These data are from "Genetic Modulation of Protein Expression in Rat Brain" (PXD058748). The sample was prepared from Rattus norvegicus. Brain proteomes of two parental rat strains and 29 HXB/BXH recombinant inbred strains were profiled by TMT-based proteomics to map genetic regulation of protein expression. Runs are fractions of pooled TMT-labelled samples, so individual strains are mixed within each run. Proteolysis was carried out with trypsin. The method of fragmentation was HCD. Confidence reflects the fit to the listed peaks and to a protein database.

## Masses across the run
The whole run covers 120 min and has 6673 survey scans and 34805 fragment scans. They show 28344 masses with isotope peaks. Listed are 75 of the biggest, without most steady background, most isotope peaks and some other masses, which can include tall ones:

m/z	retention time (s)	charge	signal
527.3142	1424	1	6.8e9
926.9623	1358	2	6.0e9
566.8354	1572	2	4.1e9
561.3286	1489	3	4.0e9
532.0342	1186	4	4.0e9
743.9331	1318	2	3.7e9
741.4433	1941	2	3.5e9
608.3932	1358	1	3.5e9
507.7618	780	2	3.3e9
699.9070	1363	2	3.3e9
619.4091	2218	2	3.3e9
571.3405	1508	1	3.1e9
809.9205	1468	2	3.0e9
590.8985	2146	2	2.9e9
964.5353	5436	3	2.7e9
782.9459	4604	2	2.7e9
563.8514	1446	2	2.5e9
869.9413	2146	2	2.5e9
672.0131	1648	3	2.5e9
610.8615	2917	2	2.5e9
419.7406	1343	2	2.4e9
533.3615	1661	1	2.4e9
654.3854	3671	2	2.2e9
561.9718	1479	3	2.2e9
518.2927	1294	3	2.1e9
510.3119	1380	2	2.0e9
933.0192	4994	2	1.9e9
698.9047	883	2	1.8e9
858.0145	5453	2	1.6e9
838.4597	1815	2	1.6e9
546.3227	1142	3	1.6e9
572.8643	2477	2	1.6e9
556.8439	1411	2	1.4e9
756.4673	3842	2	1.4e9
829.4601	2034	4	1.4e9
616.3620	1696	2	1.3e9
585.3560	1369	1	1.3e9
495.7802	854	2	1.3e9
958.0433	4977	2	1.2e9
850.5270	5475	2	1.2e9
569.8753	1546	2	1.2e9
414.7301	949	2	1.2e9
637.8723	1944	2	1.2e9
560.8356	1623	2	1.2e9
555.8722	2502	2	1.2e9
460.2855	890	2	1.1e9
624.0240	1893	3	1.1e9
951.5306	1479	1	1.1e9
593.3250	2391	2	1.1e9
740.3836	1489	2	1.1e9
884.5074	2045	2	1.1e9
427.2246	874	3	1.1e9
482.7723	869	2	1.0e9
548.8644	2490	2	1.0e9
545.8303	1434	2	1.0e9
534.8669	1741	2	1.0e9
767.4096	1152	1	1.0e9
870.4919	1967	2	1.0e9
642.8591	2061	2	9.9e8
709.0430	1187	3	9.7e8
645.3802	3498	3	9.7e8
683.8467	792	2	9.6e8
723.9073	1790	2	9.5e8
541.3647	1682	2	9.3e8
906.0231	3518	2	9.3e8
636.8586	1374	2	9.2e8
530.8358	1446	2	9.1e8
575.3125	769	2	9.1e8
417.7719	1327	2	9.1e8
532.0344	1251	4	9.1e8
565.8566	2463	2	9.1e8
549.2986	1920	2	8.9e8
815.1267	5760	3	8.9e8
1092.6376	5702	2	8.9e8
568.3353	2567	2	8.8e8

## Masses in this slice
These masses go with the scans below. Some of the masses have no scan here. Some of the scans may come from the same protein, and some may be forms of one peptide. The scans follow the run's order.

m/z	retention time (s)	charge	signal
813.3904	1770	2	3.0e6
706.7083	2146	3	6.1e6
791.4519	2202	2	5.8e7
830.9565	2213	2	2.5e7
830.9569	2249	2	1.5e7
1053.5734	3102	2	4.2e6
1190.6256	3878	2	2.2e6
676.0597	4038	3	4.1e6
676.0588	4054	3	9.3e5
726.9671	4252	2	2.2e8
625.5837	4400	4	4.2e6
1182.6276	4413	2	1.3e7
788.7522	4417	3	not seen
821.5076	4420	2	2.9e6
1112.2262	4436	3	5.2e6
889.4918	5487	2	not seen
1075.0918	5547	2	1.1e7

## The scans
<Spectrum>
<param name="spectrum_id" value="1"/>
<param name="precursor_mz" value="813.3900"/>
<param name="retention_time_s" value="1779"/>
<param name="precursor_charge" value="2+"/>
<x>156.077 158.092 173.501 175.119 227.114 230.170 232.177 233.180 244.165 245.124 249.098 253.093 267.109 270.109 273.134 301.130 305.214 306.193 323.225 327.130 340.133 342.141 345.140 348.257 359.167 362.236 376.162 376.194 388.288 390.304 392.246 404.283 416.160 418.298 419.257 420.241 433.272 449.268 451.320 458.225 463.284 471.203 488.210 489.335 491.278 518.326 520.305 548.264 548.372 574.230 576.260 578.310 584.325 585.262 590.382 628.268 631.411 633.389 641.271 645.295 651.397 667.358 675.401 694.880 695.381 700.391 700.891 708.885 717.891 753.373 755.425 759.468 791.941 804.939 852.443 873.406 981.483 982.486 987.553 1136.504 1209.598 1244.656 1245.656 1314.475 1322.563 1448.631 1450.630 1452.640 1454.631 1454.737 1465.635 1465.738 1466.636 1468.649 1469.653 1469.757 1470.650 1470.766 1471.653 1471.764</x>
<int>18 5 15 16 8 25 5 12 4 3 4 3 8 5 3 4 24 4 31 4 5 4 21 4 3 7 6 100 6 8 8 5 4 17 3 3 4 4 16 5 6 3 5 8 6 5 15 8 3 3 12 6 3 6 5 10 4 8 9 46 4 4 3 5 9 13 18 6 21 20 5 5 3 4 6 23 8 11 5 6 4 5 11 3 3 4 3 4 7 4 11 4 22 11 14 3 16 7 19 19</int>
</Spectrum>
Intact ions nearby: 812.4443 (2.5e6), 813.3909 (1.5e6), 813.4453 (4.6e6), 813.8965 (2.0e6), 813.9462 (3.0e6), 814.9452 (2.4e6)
Suggested sequence: [TMTpro]-GEFDVEPGDGGSR, 0.99
Source protein: Adenylate cyclase type 3 (Adcy3, P21932)
Ions assigned:
175.119  y1
376.194  y4
645.295  y7
873.406  y9
362.236  b1
491.278  b2
753.373  b4
852.443  b5
981.483  b6
158.092  y1-17
245.124  y2-17
359.167  y4-17
628.268  y7-17
463.284  a2
270.109  int PGD
327.130  int PGDG
305.214  whole tag

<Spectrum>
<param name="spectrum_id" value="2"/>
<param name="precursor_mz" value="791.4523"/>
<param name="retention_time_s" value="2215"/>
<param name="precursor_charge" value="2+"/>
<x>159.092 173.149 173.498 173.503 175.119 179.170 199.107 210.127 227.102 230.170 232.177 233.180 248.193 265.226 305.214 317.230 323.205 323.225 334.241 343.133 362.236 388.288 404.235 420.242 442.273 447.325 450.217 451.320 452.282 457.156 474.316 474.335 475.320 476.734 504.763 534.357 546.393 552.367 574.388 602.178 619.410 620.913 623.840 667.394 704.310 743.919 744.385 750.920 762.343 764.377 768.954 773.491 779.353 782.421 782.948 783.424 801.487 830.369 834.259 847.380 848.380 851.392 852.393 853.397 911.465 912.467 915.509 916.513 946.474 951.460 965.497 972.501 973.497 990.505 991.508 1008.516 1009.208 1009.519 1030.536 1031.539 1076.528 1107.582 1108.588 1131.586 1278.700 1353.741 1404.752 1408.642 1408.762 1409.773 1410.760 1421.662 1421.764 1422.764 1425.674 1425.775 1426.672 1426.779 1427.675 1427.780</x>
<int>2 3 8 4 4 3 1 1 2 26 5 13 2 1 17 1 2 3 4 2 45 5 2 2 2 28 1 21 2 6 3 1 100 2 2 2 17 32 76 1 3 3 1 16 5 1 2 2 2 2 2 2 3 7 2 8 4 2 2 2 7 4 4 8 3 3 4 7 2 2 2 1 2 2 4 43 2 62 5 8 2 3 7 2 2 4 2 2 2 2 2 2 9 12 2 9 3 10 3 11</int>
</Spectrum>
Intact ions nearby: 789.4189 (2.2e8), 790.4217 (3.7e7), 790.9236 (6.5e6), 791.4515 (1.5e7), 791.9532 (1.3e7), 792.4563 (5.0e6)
Suggested sequence: [TMTpro]-GLVPEDDTK[TMTpro], 0.99
Source protein: Splicing factor 3A subunit 1 (Sf3a1, D3ZQM0)
Ions assigned:
451.320  y1
552.367  y2
667.394  y3
782.421  y4
911.465  y5
1008.516  y6
504.763  y6^2+
1107.582  y7
362.236  b1
475.320  b2
574.388  b3
915.509  b6
1030.536  b7
1131.586  b8
534.357  y2-18
990.505  y6-18
334.241  a1
447.325  a2
546.393  a3
199.107  int PE-28
227.102  int PE
457.156  int PEDD
305.214  whole tag

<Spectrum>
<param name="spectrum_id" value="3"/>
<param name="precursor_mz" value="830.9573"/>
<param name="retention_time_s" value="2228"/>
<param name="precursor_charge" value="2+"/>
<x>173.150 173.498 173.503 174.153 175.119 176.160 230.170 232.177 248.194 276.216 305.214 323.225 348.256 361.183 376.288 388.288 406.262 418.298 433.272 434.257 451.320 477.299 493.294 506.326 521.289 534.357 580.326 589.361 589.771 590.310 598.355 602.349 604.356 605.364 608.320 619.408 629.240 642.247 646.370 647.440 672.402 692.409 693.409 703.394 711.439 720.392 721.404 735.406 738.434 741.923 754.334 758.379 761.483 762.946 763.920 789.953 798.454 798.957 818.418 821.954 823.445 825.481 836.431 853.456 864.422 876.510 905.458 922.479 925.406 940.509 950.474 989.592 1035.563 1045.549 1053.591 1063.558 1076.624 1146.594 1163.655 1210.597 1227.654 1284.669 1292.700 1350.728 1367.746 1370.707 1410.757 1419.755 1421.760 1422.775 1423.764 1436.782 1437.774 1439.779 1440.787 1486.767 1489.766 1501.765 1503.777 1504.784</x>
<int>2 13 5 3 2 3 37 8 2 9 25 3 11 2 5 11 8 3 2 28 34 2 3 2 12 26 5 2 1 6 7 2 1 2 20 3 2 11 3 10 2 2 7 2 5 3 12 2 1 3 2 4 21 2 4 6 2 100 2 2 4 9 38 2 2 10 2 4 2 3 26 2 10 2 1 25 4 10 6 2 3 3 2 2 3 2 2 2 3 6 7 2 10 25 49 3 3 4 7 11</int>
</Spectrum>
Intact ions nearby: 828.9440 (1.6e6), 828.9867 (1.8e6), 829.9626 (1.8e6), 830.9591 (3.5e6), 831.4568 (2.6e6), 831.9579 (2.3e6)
Suggested sequence: [TMTpro]-ESSIDNLM[Oxidation]K[TMTpro], 0.99
Source protein: Protein S100-A5 (S100a5, P63083)
Ions assigned:
451.320  y1
598.355  y2
711.439  y3
825.481  y4
940.509  y5
1053.591  y6
1227.654  y8
434.257  b1
521.289  b2
608.320  b3
721.404  b4
836.431  b5
950.474  b6
1063.558  b7
1210.597  b8
534.357  y2-64
647.440  y3-64
761.483  y4-64
876.510  y5-64
989.592  y6-64
1076.624  y7-64
1163.655  y8-64
590.310  b3-18
703.394  b4-18
818.418  b5-18
1045.549  b7-18
1146.594  b8-64
406.262  a1
493.294  a2
580.326  a3
693.409  a4
922.479  a6
1035.563  a7
798.957  parent-64^2+
821.954  parent-18^2+
305.214  whole tag

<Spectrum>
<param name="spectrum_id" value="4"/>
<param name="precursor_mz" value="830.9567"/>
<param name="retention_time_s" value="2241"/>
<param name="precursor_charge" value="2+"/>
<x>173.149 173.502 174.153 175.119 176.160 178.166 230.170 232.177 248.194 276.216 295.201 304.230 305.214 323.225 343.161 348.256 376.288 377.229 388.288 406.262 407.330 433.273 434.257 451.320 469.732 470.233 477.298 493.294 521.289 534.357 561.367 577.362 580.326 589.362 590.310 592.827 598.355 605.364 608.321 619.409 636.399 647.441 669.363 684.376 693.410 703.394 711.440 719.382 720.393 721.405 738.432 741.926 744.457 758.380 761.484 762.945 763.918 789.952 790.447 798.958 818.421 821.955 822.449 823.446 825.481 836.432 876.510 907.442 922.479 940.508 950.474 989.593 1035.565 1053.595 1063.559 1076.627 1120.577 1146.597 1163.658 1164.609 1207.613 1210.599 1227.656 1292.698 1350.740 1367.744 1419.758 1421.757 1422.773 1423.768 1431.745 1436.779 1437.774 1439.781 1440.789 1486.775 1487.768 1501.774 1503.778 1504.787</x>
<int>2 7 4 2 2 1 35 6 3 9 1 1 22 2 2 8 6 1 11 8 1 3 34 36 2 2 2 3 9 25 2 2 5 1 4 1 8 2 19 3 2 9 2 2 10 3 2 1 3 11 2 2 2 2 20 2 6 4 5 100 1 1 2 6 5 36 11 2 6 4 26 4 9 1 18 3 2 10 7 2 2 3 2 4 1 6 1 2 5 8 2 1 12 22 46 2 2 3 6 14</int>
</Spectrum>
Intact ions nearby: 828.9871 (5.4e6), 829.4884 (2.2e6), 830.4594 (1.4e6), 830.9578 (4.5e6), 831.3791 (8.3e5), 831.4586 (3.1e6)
The same precursor as scan 3 and at about the same time. The peaks in common include that scan's b8, y1, y2, y3, y4, y5, y6 and y8.
Suggested sequence: [TMTpro]-ESSIDNLM[Oxidation]K[TMTpro], 0.99
Source protein: Protein S100-A5 (S100a5, P63083)
Ions assigned:
451.320  y1
598.355  y2
711.440  y3
825.481  y4
940.508  y5
1053.595  y6
1227.656  y8
434.257  b1
521.289  b2
608.321  b3
721.405  b4
836.432  b5
950.474  b6
1063.559  b7
1210.599  b8
534.357  y2-64
647.441  y3-64
761.484  y4-64
876.510  y5-64
989.593  y6-64
1076.627  y7-64
1163.658  y8-64
590.310  b3-18
703.394  b4-18
818.421  b5-18
1146.597  b8-64
406.262  a1
493.294  a2
580.326  a3
693.410  a4
922.479  a6
1035.565  a7
798.958  parent-64^2+
821.955  parent-18^2+
822.449  parent-17^2+
343.161  int IDN
305.214  whole tag

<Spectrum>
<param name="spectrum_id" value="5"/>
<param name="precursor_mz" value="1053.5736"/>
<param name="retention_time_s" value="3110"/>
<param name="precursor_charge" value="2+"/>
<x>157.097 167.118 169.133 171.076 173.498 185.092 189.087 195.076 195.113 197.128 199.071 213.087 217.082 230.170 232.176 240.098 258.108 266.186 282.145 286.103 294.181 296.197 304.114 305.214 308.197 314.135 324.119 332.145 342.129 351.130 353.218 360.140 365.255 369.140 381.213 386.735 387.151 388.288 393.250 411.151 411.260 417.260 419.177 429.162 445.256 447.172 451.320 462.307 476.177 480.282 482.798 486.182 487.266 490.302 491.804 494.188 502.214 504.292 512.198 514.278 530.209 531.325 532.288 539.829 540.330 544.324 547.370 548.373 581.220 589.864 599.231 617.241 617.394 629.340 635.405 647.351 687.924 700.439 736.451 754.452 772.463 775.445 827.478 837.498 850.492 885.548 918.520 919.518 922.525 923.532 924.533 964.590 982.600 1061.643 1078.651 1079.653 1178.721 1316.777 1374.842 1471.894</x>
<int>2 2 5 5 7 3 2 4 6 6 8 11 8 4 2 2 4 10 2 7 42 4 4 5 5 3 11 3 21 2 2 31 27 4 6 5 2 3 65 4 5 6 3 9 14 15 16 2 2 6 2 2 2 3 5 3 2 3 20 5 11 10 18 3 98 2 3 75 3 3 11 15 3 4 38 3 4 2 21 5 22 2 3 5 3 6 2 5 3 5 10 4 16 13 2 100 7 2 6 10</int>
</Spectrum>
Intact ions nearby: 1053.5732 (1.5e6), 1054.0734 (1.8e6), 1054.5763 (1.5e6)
Suggested sequence: [Acetyl]-TSESTSPPVVPPLHSPK[TMTpro], 0.99
Source protein: Cold shock domain-containing protein C2 (Csdc2, Q63430)
Ions assigned:
451.320  y1
548.373  y2
635.405  y3
772.463  y4
885.548  y5
982.600  y6
1079.653  y7
1178.721  y8
589.864  y8^2+
1374.842  y10
687.924  y10^2+
1471.894  y11
736.451  y11^2+
360.140  b3
447.172  b4
617.394  y3-18
754.452  y4-18
964.590  y6-18
1061.643  y7-18
213.087  b2-18
342.129  b3-18
429.162  b4-18
530.209  b5-18
617.241  b6-18
332.145  a3
419.177  a4
157.097  int SP-28
167.118  int PP-28
169.133  int PV-28
171.076  int ST-18
185.092  int SP
189.087  int ST
195.113  int PP
197.128  int PV
199.071  int SE-18
217.082  int SE
282.145  int SPP
286.103  int SES-18
294.181  int PPV
296.197  int PVV
304.114  int SES
308.197  int PPL
381.213  int SPPV
393.250  int PPVV
445.256  int PPLH
490.302  int PPVVP
532.288  int PPLHS
629.340  int PPLHSP
305.214  whole tag

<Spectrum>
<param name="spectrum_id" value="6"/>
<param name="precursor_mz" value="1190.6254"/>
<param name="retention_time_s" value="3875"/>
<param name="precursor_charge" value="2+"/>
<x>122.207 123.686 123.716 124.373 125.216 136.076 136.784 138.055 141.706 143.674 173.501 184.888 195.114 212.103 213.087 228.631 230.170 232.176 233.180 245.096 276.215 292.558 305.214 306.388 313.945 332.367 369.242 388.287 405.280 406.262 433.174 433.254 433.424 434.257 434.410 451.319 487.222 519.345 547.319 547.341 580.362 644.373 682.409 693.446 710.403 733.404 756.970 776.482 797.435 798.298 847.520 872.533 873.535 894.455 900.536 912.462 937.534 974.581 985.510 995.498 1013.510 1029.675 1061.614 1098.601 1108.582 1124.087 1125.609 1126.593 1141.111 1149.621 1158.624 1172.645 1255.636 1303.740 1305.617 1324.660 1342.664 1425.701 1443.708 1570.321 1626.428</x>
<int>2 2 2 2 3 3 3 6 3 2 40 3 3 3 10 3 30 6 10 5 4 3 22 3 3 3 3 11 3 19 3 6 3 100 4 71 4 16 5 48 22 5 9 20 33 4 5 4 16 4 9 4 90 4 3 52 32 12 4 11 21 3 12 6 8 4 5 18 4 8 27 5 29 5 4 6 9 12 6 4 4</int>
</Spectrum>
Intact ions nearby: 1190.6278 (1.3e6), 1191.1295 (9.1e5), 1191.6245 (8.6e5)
Suggested sequence: [TMTpro]-EIYSDTLESTPM[Oxidation]LEK[TMTpro], 0.99
Source protein: Inositol polyphosphate-5-phosphatase A (Inpp5a, D3ZZX1)
Ions assigned:
451.319  y1
580.362  y2
693.446  y3
937.534  y5
1125.609  y7
434.257  b1
547.341  b2
710.403  b3
797.435  b4
912.462  b5
1013.510  b6
1126.593  b7
1255.636  b8
1342.664  b9
1443.708  b10
776.482  y4-64
873.535  y5-64
974.581  y6-64
1061.614  y7-64
1303.740  y9-64
894.455  b5-18
995.498  b6-18
1108.582  b7-18
1324.660  b9-18
1425.701  b10-18
406.262  a1
519.345  a2
682.409  a3
985.510  a6
1098.601  a7
1158.624  parent-64^2+
245.096  int PM[Oxidation]
433.174  int STPM[Oxidation]
487.222  int PM[Oxidation]LE
136.076  imm Y
305.214  whole tag

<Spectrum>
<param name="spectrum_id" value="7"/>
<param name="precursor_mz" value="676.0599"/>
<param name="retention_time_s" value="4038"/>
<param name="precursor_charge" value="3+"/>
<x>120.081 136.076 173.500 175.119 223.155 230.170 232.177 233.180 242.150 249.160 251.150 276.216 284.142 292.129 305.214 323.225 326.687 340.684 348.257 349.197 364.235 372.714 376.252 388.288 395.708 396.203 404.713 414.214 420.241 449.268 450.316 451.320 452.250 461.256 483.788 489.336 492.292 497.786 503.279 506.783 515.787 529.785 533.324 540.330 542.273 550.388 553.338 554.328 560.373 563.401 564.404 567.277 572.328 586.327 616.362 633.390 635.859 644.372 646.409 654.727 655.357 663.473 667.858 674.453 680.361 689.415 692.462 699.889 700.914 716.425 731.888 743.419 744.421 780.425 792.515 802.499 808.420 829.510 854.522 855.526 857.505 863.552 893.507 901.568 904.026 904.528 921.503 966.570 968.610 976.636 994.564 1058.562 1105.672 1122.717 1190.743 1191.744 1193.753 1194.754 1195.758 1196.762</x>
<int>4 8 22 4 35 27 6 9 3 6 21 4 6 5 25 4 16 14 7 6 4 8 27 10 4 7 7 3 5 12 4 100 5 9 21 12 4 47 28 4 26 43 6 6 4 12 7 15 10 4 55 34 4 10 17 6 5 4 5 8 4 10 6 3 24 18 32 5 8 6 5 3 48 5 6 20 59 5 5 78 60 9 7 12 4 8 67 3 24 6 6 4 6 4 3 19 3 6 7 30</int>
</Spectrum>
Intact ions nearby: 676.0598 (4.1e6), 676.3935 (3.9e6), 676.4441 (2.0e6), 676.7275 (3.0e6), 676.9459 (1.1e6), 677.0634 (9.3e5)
Suggested sequence: [TMTpro]-M[Oxidation]DLQLHIYQLK[TMTpro], 0.99
Source protein: Calcium-dependent secretion activator 1 (Cadps, Q62717)
Ions assigned:
451.320  y1
564.404  y2
692.462  y3
855.526  y4
968.610  y5
1105.672  y6
553.338  y6^2+
452.250  b1
567.277  b2
680.361  b3
808.420  b4
921.503  b5
1058.562  b6
529.785  b6^2+
586.327  b7^2+
667.858  b8^2+
731.888  b9^2+
674.453  y3-18
503.279  b2-64
616.362  b3-64
744.421  b4-64
857.505  b5-64
994.564  b6-64
780.425  a4
893.507  a5
654.727  parent-64^3+
364.235  int LHI
414.214  int HIY
492.292  int LQLH
542.273  int HIYQ
136.076  imm Y
305.214  whole tag

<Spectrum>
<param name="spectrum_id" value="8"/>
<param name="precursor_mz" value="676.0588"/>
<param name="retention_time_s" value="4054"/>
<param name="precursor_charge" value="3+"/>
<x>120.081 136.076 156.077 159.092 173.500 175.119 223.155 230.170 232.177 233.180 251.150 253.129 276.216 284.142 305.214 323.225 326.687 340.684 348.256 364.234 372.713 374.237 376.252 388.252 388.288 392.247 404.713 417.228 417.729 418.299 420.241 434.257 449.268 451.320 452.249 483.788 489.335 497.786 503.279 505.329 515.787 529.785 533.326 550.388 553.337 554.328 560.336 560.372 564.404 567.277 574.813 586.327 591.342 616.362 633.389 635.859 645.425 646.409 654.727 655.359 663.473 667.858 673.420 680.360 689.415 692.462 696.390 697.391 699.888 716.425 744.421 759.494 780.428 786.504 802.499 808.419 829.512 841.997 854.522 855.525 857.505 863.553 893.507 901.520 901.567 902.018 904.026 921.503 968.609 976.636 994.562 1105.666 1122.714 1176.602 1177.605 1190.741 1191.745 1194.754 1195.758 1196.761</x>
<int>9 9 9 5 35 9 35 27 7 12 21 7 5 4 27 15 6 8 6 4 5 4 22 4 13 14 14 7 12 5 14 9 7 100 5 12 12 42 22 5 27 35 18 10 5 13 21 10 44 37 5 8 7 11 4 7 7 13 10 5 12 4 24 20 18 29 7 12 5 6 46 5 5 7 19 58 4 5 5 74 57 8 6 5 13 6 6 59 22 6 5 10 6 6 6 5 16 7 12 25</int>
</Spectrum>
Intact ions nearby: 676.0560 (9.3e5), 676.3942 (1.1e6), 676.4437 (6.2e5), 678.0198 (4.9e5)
Same precursor as scan 7 and at about the same time. Shared peaks include that scan's b8^2+, y1, y2, y3, y4, y5, y6 and y6^2+.
Suggested sequence: [TMTpro]-M[Oxidation]DLQLHIYQLK[TMTpro], 0.99
Source protein: Calcium-dependent secretion activator 1 (Cadps, Q62717)
Ions assigned:
451.320  y1
564.404  y2
692.462  y3
855.525  y4
968.609  y5
1105.666  y6
553.337  y6^2+
452.249  b1
567.277  b2
680.360  b3
808.419  b4
921.503  b5
529.785  b6^2+
586.327  b7^2+
667.858  b8^2+
503.279  b2-64
616.362  b3-64
744.421  b4-64
857.505  b5-64
994.562  b6-64
780.428  a4
893.507  a5
654.727  parent-64^3+
364.234  int LHI
136.076  imm Y
305.214  whole tag

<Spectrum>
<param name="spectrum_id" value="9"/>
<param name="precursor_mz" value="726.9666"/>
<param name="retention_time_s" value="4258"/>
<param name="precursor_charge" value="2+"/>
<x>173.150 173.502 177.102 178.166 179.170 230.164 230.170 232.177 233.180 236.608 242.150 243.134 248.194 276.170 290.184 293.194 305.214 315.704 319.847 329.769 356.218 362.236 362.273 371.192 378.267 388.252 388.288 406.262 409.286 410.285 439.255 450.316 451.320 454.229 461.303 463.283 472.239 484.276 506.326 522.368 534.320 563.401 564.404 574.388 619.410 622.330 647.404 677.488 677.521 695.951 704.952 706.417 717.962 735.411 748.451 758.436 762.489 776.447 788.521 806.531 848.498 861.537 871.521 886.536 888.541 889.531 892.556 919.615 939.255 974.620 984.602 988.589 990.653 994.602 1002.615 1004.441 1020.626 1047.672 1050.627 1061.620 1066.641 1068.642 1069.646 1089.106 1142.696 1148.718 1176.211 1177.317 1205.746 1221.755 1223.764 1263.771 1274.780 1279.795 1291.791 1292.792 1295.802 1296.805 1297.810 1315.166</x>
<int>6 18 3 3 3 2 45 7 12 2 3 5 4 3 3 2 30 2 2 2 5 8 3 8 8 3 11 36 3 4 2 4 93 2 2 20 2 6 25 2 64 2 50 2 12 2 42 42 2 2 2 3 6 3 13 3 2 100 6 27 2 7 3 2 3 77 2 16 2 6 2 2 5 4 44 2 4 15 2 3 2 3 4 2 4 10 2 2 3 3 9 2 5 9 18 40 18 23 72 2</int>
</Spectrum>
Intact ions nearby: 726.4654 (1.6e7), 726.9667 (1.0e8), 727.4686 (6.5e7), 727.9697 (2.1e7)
Suggested sequence: [TMTpro]-TGALELLK[TMTpro], 0.99
Source protein: Gelsolin (Gsn, Q68FP1)
Ions assigned:
451.320  y1
564.404  y2
677.488  y3
806.531  y4
919.615  y5
990.653  y6
1047.672  y7
406.262  b1
463.283  b2
534.320  b3
647.404  b4
776.447  b5
889.531  b6
1002.615  b7
788.521  y4-18
758.436  b5-18
871.521  b6-18
984.602  b7-18
378.267  a1
506.326  a3
619.410  a4
748.451  a5
861.537  a6
974.620  a7
717.962  parent-18^2+
242.150  int GAL
243.134  int LE
356.218  int LEL
371.192  int GALE
305.214  whole tag

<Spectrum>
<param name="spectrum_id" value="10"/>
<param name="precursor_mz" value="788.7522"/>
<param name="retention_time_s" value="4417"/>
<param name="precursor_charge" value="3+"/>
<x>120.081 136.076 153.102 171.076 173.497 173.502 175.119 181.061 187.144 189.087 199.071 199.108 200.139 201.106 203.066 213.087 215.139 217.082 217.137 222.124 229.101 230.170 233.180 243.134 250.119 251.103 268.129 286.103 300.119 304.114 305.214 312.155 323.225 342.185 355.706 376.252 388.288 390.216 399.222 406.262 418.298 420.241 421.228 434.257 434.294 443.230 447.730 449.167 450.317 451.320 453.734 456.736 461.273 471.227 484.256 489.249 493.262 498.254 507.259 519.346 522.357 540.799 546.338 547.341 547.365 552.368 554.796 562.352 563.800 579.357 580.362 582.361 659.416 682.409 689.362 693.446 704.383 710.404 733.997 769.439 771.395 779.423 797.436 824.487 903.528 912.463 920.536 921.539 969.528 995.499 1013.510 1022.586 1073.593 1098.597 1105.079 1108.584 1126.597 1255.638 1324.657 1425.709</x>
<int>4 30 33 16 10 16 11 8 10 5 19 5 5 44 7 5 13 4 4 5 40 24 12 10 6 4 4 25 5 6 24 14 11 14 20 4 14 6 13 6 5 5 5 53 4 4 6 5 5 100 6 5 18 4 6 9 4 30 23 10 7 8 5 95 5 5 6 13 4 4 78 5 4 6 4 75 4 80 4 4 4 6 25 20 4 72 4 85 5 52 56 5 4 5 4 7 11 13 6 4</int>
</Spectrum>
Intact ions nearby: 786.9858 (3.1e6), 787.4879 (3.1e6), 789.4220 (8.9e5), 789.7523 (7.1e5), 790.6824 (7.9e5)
Against scan 6, the neutral mass is about 16.00 Da lighter. Recurring here: that scan's b4, b5, b6, b7, b8, y1, y2 and y3. Shifted by that mass: scan 6's y5 to 921.539.
Suggested sequence: [TMTpro]-EIYSDTLESTPMLEK[TMTpro], 0.99
Source protein: Inositol polyphosphate-5-phosphatase A (Inpp5a, D3ZZX1)
Ions assigned:
451.320  y1
580.362  y2
693.446  y3
824.487  y4
921.539  y5
461.273  y5^2+
1022.586  y6
434.257  b1
547.341  b2
710.404  b3
797.436  b4
912.463  b5
1013.510  b6
1126.597  b7
1255.638  b8
434.294  y1-17
562.352  y2-18
903.528  y5-18
779.423  b4-18
995.499  b6-18
1108.584  b7-18
1324.657  b9-18
1425.709  b10-18
406.262  a1
519.346  a2
682.409  a3
769.439  a4
1098.597  a7
171.076  int ST-18
187.144  int TL-28
189.087  int ST
199.071  int DT-18
199.108  int TP
201.106  int PM-28
203.066  int SD
215.139  int TL
217.082  int DT
229.101  int PM
243.134  int LE
251.103  int YS
286.103  int SDT-18
304.114  int SDT
342.185  int PML
443.230  int TPML
471.227  int PMLE
136.076  imm Y
305.214  whole tag

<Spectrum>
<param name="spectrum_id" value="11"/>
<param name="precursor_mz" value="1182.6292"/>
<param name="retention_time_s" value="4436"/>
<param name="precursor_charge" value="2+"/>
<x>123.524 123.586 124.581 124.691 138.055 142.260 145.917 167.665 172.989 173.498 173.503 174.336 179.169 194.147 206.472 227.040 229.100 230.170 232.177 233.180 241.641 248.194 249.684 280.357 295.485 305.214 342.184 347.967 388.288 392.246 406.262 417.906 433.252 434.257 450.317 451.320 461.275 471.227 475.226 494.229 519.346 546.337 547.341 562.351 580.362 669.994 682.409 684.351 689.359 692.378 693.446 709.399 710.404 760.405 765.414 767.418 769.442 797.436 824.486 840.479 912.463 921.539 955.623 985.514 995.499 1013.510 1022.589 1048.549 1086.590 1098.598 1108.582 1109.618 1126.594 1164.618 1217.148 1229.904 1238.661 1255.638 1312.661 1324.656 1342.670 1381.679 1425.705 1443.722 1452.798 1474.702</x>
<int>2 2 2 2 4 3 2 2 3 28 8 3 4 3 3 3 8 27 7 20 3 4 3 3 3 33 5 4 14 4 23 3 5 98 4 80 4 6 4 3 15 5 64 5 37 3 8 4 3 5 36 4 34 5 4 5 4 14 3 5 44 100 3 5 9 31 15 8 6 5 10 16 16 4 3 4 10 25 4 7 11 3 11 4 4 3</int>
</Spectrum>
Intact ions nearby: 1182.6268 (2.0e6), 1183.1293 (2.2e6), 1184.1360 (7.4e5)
Same neutral mass as scan 10, at another charge and at about the same time. Shared peaks include that scan's b7, b8, y1, y2, y3, y4, y5 and y6.
Suggested sequence: [TMTpro]-EIYSDTLESTPMLEK[TMTpro], 0.99
Source protein: Inositol polyphosphate-5-phosphatase A (Inpp5a, D3ZZX1)
Ions assigned:
451.320  y1
580.362  y2
693.446  y3
824.486  y4
921.539  y5
1022.589  y6
1109.618  y7
1238.661  y8
1452.798  y10
434.257  b1
547.341  b2
710.404  b3
797.436  b4
912.463  b5
1013.510  b6
1126.594  b7
1255.638  b8
1342.670  b9
1443.722  b10
562.351  y2-18
995.499  b6-18
1108.582  b7-18
1324.656  b9-18
1425.705  b10-18
406.262  a1
519.346  a2
682.409  a3
769.442  a4
985.514  a6
1098.598  a7
229.100  int PM
342.184  int PML
471.227  int PMLE
305.214  whole tag

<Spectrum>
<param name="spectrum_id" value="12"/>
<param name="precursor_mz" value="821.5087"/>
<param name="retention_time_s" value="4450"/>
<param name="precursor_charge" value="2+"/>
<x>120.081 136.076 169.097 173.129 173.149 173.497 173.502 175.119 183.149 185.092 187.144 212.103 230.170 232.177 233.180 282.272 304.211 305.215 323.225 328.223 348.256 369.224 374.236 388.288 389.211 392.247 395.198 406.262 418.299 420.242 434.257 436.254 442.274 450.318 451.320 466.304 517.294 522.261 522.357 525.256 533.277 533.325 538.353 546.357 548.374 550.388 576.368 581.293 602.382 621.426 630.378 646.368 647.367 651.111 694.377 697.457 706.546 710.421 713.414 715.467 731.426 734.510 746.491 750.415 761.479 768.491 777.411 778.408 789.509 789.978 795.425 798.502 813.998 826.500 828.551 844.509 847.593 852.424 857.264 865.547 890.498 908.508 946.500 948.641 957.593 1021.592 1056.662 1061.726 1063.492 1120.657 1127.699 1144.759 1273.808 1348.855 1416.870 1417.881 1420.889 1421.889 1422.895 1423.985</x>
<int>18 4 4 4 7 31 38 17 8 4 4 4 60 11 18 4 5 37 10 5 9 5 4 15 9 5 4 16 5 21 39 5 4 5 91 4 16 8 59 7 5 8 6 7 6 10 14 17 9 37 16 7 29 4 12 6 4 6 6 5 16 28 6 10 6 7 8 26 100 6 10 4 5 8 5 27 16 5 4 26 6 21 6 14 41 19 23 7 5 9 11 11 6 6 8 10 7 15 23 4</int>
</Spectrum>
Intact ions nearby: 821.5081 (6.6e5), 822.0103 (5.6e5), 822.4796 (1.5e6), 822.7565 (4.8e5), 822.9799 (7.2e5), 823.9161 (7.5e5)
Suggested sequence: [TMTpro]-EM[Oxidation]ITLLVAK[TMTpro], 0.99
Source protein: Calcium-dependent secretion activator 1 (Cadps, Q62717)
Ions assigned:
451.320  y1
522.357  y2
621.426  y3
734.510  y4
847.593  y5
948.641  y6
1061.726  y7
434.257  b1
581.293  b2
694.377  b3
795.425  b4
908.508  b5
1021.592  b6
1120.657  b7
1144.759  y8-64
517.294  b2-64
630.378  b3-64
731.426  b4-64
777.411  b4-18
844.509  b5-64
890.498  b5-18
957.593  b6-64
1056.662  b7-64
1127.699  b8-64
406.262  a1
789.509  parent-64^2+
328.223  int ITL
305.215  whole tag

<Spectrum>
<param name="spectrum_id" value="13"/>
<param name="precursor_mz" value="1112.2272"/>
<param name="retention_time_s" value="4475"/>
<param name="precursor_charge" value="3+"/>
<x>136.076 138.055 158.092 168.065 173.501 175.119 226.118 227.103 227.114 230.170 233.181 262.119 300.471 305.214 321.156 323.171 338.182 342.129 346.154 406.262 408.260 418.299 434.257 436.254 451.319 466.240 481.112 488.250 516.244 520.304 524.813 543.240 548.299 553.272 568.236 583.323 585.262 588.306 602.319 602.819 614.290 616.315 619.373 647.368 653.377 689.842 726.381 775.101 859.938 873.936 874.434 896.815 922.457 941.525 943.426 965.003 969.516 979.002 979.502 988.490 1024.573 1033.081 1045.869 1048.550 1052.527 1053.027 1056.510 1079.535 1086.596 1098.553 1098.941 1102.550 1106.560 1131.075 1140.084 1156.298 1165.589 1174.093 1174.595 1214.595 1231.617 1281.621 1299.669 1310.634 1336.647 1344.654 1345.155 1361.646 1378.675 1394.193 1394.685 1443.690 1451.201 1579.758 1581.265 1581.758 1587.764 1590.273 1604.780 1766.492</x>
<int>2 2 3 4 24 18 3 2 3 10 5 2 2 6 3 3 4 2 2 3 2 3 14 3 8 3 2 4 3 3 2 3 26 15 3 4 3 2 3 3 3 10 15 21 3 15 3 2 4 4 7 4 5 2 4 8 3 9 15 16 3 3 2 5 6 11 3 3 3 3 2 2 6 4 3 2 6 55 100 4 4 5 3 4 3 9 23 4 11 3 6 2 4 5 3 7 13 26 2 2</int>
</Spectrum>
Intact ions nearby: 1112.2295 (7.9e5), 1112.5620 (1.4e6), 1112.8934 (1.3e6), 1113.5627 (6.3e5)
Suggested sequence: [TMTpro]-ENVPEDSRPPTGYPLPPQIFNESQYR, 0.99
Source protein: SH3 domain-binding glutamic acid-rich-like protein 1 (Sh3bgrl, A0A8I6GHH3)
Ions assigned:
175.119  y1
338.182  y2
466.240  y3
553.272  y4
943.426  y7
1056.510  y8
1281.621  y10
1378.675  y11
689.842  y11^2+
1052.527  y18^2+
1174.093  y20^2+
1344.654  y23^2+
1394.193  y24^2+
1451.201  y25^2+
434.257  b1
548.299  b2
647.368  b3
988.490  b6
1231.617  b8
616.315  b8^2+
873.936  b13^2+
922.457  b14^2+
979.002  b15^2+
1140.084  b18^2+
158.092  y1-17
321.156  y2-17
1361.646  y11-17
1165.589  y20-17^2+
1214.595  b8-17
1131.075  b18-18^2+
406.262  a1
520.304  a2
619.373  a3
1106.560  parent-17^3+
226.118  int PQ
227.103  int PE
262.119  int FN
323.171  int PPQ
342.129  int PED
436.254  int LPPQ
516.244  int PPTGY
583.323  int PPQIF
585.262  int PEDSR
136.076  imm Y
305.214  whole tag
874.434  b13^2+ M+1
979.502  b15^2+ M+1
1053.027  y18^2+ M+1
1174.595  y20^2+ M+1
1345.155  y23^2+ M+1
1394.685  y24^2+ M+1

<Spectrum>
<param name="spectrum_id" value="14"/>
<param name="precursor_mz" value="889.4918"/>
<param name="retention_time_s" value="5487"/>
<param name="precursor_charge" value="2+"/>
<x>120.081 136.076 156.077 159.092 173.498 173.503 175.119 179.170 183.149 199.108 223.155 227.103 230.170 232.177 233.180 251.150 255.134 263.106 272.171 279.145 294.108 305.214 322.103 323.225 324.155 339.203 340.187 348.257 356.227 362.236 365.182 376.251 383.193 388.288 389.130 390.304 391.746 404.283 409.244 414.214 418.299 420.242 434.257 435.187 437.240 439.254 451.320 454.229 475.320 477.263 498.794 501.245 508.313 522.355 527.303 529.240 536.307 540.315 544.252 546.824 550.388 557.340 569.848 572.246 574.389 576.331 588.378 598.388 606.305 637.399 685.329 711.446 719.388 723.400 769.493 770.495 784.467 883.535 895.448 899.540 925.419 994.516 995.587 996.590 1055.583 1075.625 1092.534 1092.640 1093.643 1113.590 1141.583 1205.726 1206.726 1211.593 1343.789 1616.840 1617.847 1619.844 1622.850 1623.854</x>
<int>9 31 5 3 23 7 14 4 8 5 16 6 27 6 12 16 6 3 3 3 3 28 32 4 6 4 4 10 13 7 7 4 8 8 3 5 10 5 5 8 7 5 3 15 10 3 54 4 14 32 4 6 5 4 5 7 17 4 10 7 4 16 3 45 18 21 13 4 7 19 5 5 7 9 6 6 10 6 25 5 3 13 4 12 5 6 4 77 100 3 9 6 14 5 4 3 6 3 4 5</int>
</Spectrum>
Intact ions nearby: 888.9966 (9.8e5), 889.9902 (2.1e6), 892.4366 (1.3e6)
Suggested sequence: [TMTpro]-GDVFGDVFWK[TMTpro], 0.99
Source protein: Voltage-gated delayed rectifier potassium channel KCNH1 (Kcnh1, Q63472)
Ions assigned:
451.320  y1
637.399  y2
784.467  y3
883.535  y4
1055.583  y6
362.236  b1
477.263  b2
576.331  b3
723.400  b4
895.448  b6
994.516  b7
1141.583  b8
1113.590  a8
120.081  imm F
159.092  imm W
305.214  whole tag

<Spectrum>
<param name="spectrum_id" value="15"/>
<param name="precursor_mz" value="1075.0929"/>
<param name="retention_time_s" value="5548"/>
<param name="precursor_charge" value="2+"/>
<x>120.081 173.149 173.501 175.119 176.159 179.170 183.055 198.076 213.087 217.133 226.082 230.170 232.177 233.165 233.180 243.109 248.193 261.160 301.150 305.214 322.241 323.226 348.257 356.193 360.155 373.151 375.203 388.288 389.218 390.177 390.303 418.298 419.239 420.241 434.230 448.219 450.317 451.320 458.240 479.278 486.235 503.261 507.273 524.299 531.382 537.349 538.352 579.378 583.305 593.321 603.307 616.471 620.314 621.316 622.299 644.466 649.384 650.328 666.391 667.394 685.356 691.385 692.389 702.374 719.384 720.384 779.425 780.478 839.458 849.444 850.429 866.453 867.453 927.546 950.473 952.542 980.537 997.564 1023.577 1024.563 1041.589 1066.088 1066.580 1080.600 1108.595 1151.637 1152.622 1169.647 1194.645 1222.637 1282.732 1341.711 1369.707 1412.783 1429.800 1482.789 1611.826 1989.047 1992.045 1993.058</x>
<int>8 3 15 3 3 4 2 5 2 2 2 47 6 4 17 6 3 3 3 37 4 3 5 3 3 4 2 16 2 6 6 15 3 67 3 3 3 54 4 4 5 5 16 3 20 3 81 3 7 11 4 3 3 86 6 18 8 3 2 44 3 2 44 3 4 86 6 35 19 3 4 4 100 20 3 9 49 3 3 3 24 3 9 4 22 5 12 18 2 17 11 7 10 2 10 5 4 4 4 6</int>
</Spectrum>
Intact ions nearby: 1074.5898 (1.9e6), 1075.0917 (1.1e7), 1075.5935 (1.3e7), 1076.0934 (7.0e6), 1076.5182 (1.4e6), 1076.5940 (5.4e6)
Suggested sequence: [TMTpro]-DSNVFIQNFLESK[TMTpro], 0.99
Source protein: SLIT and NTRK-like family, member 4 (Slitrk4, A0A8I6AET5)
Ions assigned:
451.320  y1
538.352  y2
667.394  y3
780.478  y4
927.546  y5
1041.589  y6
1169.647  y7
1282.732  y8
1429.800  y9
420.241  b1
507.273  b2
621.316  b3
720.384  b4
867.453  b5
980.537  b6
1108.595  b7
1222.637  b8
1369.707  b9
1482.789  b10
1611.826  b11
649.384  y3-18
1023.577  y6-18
1024.563  y6-17
1151.637  y7-18
1152.622  y7-17
1412.783  y9-17
603.307  b3-18
702.374  b4-18
849.444  b5-18
850.429  b5-17
479.278  a2
593.321  a3
692.389  a4
839.458  a5
952.542  a6
1080.600  a7
1194.645  a8
1341.711  a9
1066.088  parent-18^2+
1066.580  parent-17^2+
233.165  int FI-28
243.109  int QN
261.160  int FI
301.150  int SNV
356.193  int IQN
375.203  int NFL
389.218  int FIQ
390.177  int QNF
448.219  int SNVF
503.261  int FIQN
120.081  imm F
305.214  whole tag

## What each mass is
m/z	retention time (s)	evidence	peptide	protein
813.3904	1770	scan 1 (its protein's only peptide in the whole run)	[TMTpro]-GEFDVEPGDGGSR	Adcy3 (rests on one peptide)
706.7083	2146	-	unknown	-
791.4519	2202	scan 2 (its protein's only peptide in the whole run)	[TMTpro]-GLVPEDDTK[TMTpro]	Sf3a1 (rests on one peptide)
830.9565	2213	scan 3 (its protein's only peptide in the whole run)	[TMTpro]-ESSIDNLM[Oxidation]K[TMTpro]	S100a5 (rests on one peptide)
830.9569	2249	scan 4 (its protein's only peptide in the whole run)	[TMTpro]-ESSIDNLM[Oxidation]K[TMTpro]	S100a5 (rests on one peptide)
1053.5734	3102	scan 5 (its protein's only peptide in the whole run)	[Acetyl]-TSESTSPPVVPPLHSPK[TMTpro]	Csdc2 (rests on one peptide)
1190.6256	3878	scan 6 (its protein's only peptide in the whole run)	[TMTpro]-EIYSDTLESTPM[Oxidation]LEK[TMTpro]	Inpp5a (rests on one peptide)
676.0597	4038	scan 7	[TMTpro]-M[Oxidation]DLQLHIYQLK[TMTpro]	Cadps
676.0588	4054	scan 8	[TMTpro]-M[Oxidation]DLQLHIYQLK[TMTpro]	Cadps
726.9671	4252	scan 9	[TMTpro]-TGALELLK[TMTpro]	Gsn
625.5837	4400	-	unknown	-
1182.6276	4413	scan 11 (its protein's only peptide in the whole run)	[TMTpro]-EIYSDTLESTPMLEK[TMTpro]	Inpp5a (rests on one peptide)
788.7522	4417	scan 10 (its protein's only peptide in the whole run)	[TMTpro]-EIYSDTLESTPMLEK[TMTpro]	Inpp5a (rests on one peptide)
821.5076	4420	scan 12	[TMTpro]-EM[Oxidation]ITLLVAK[TMTpro]	Cadps
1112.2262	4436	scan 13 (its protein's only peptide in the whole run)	[TMTpro]-ENVPEDSRPPTGYPLPPQIFNESQYR	Sh3bgrl (rests on one peptide)
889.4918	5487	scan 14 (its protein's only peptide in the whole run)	[TMTpro]-GDVFGDVFWK[TMTpro]	Kcnh1 (rests on one peptide)
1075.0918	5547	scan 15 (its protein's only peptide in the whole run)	[TMTpro]-DSNVFIQNFLESK[TMTpro]	Slitrk4 (rests on one peptide)

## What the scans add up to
- Scans 7, 8 and 12: 2 peptides of Calcium-dependent secretion activator 1 (Cadps, Q62717). These scans cover residues 1112-1120 and 1213-1223 of its 1289 residues.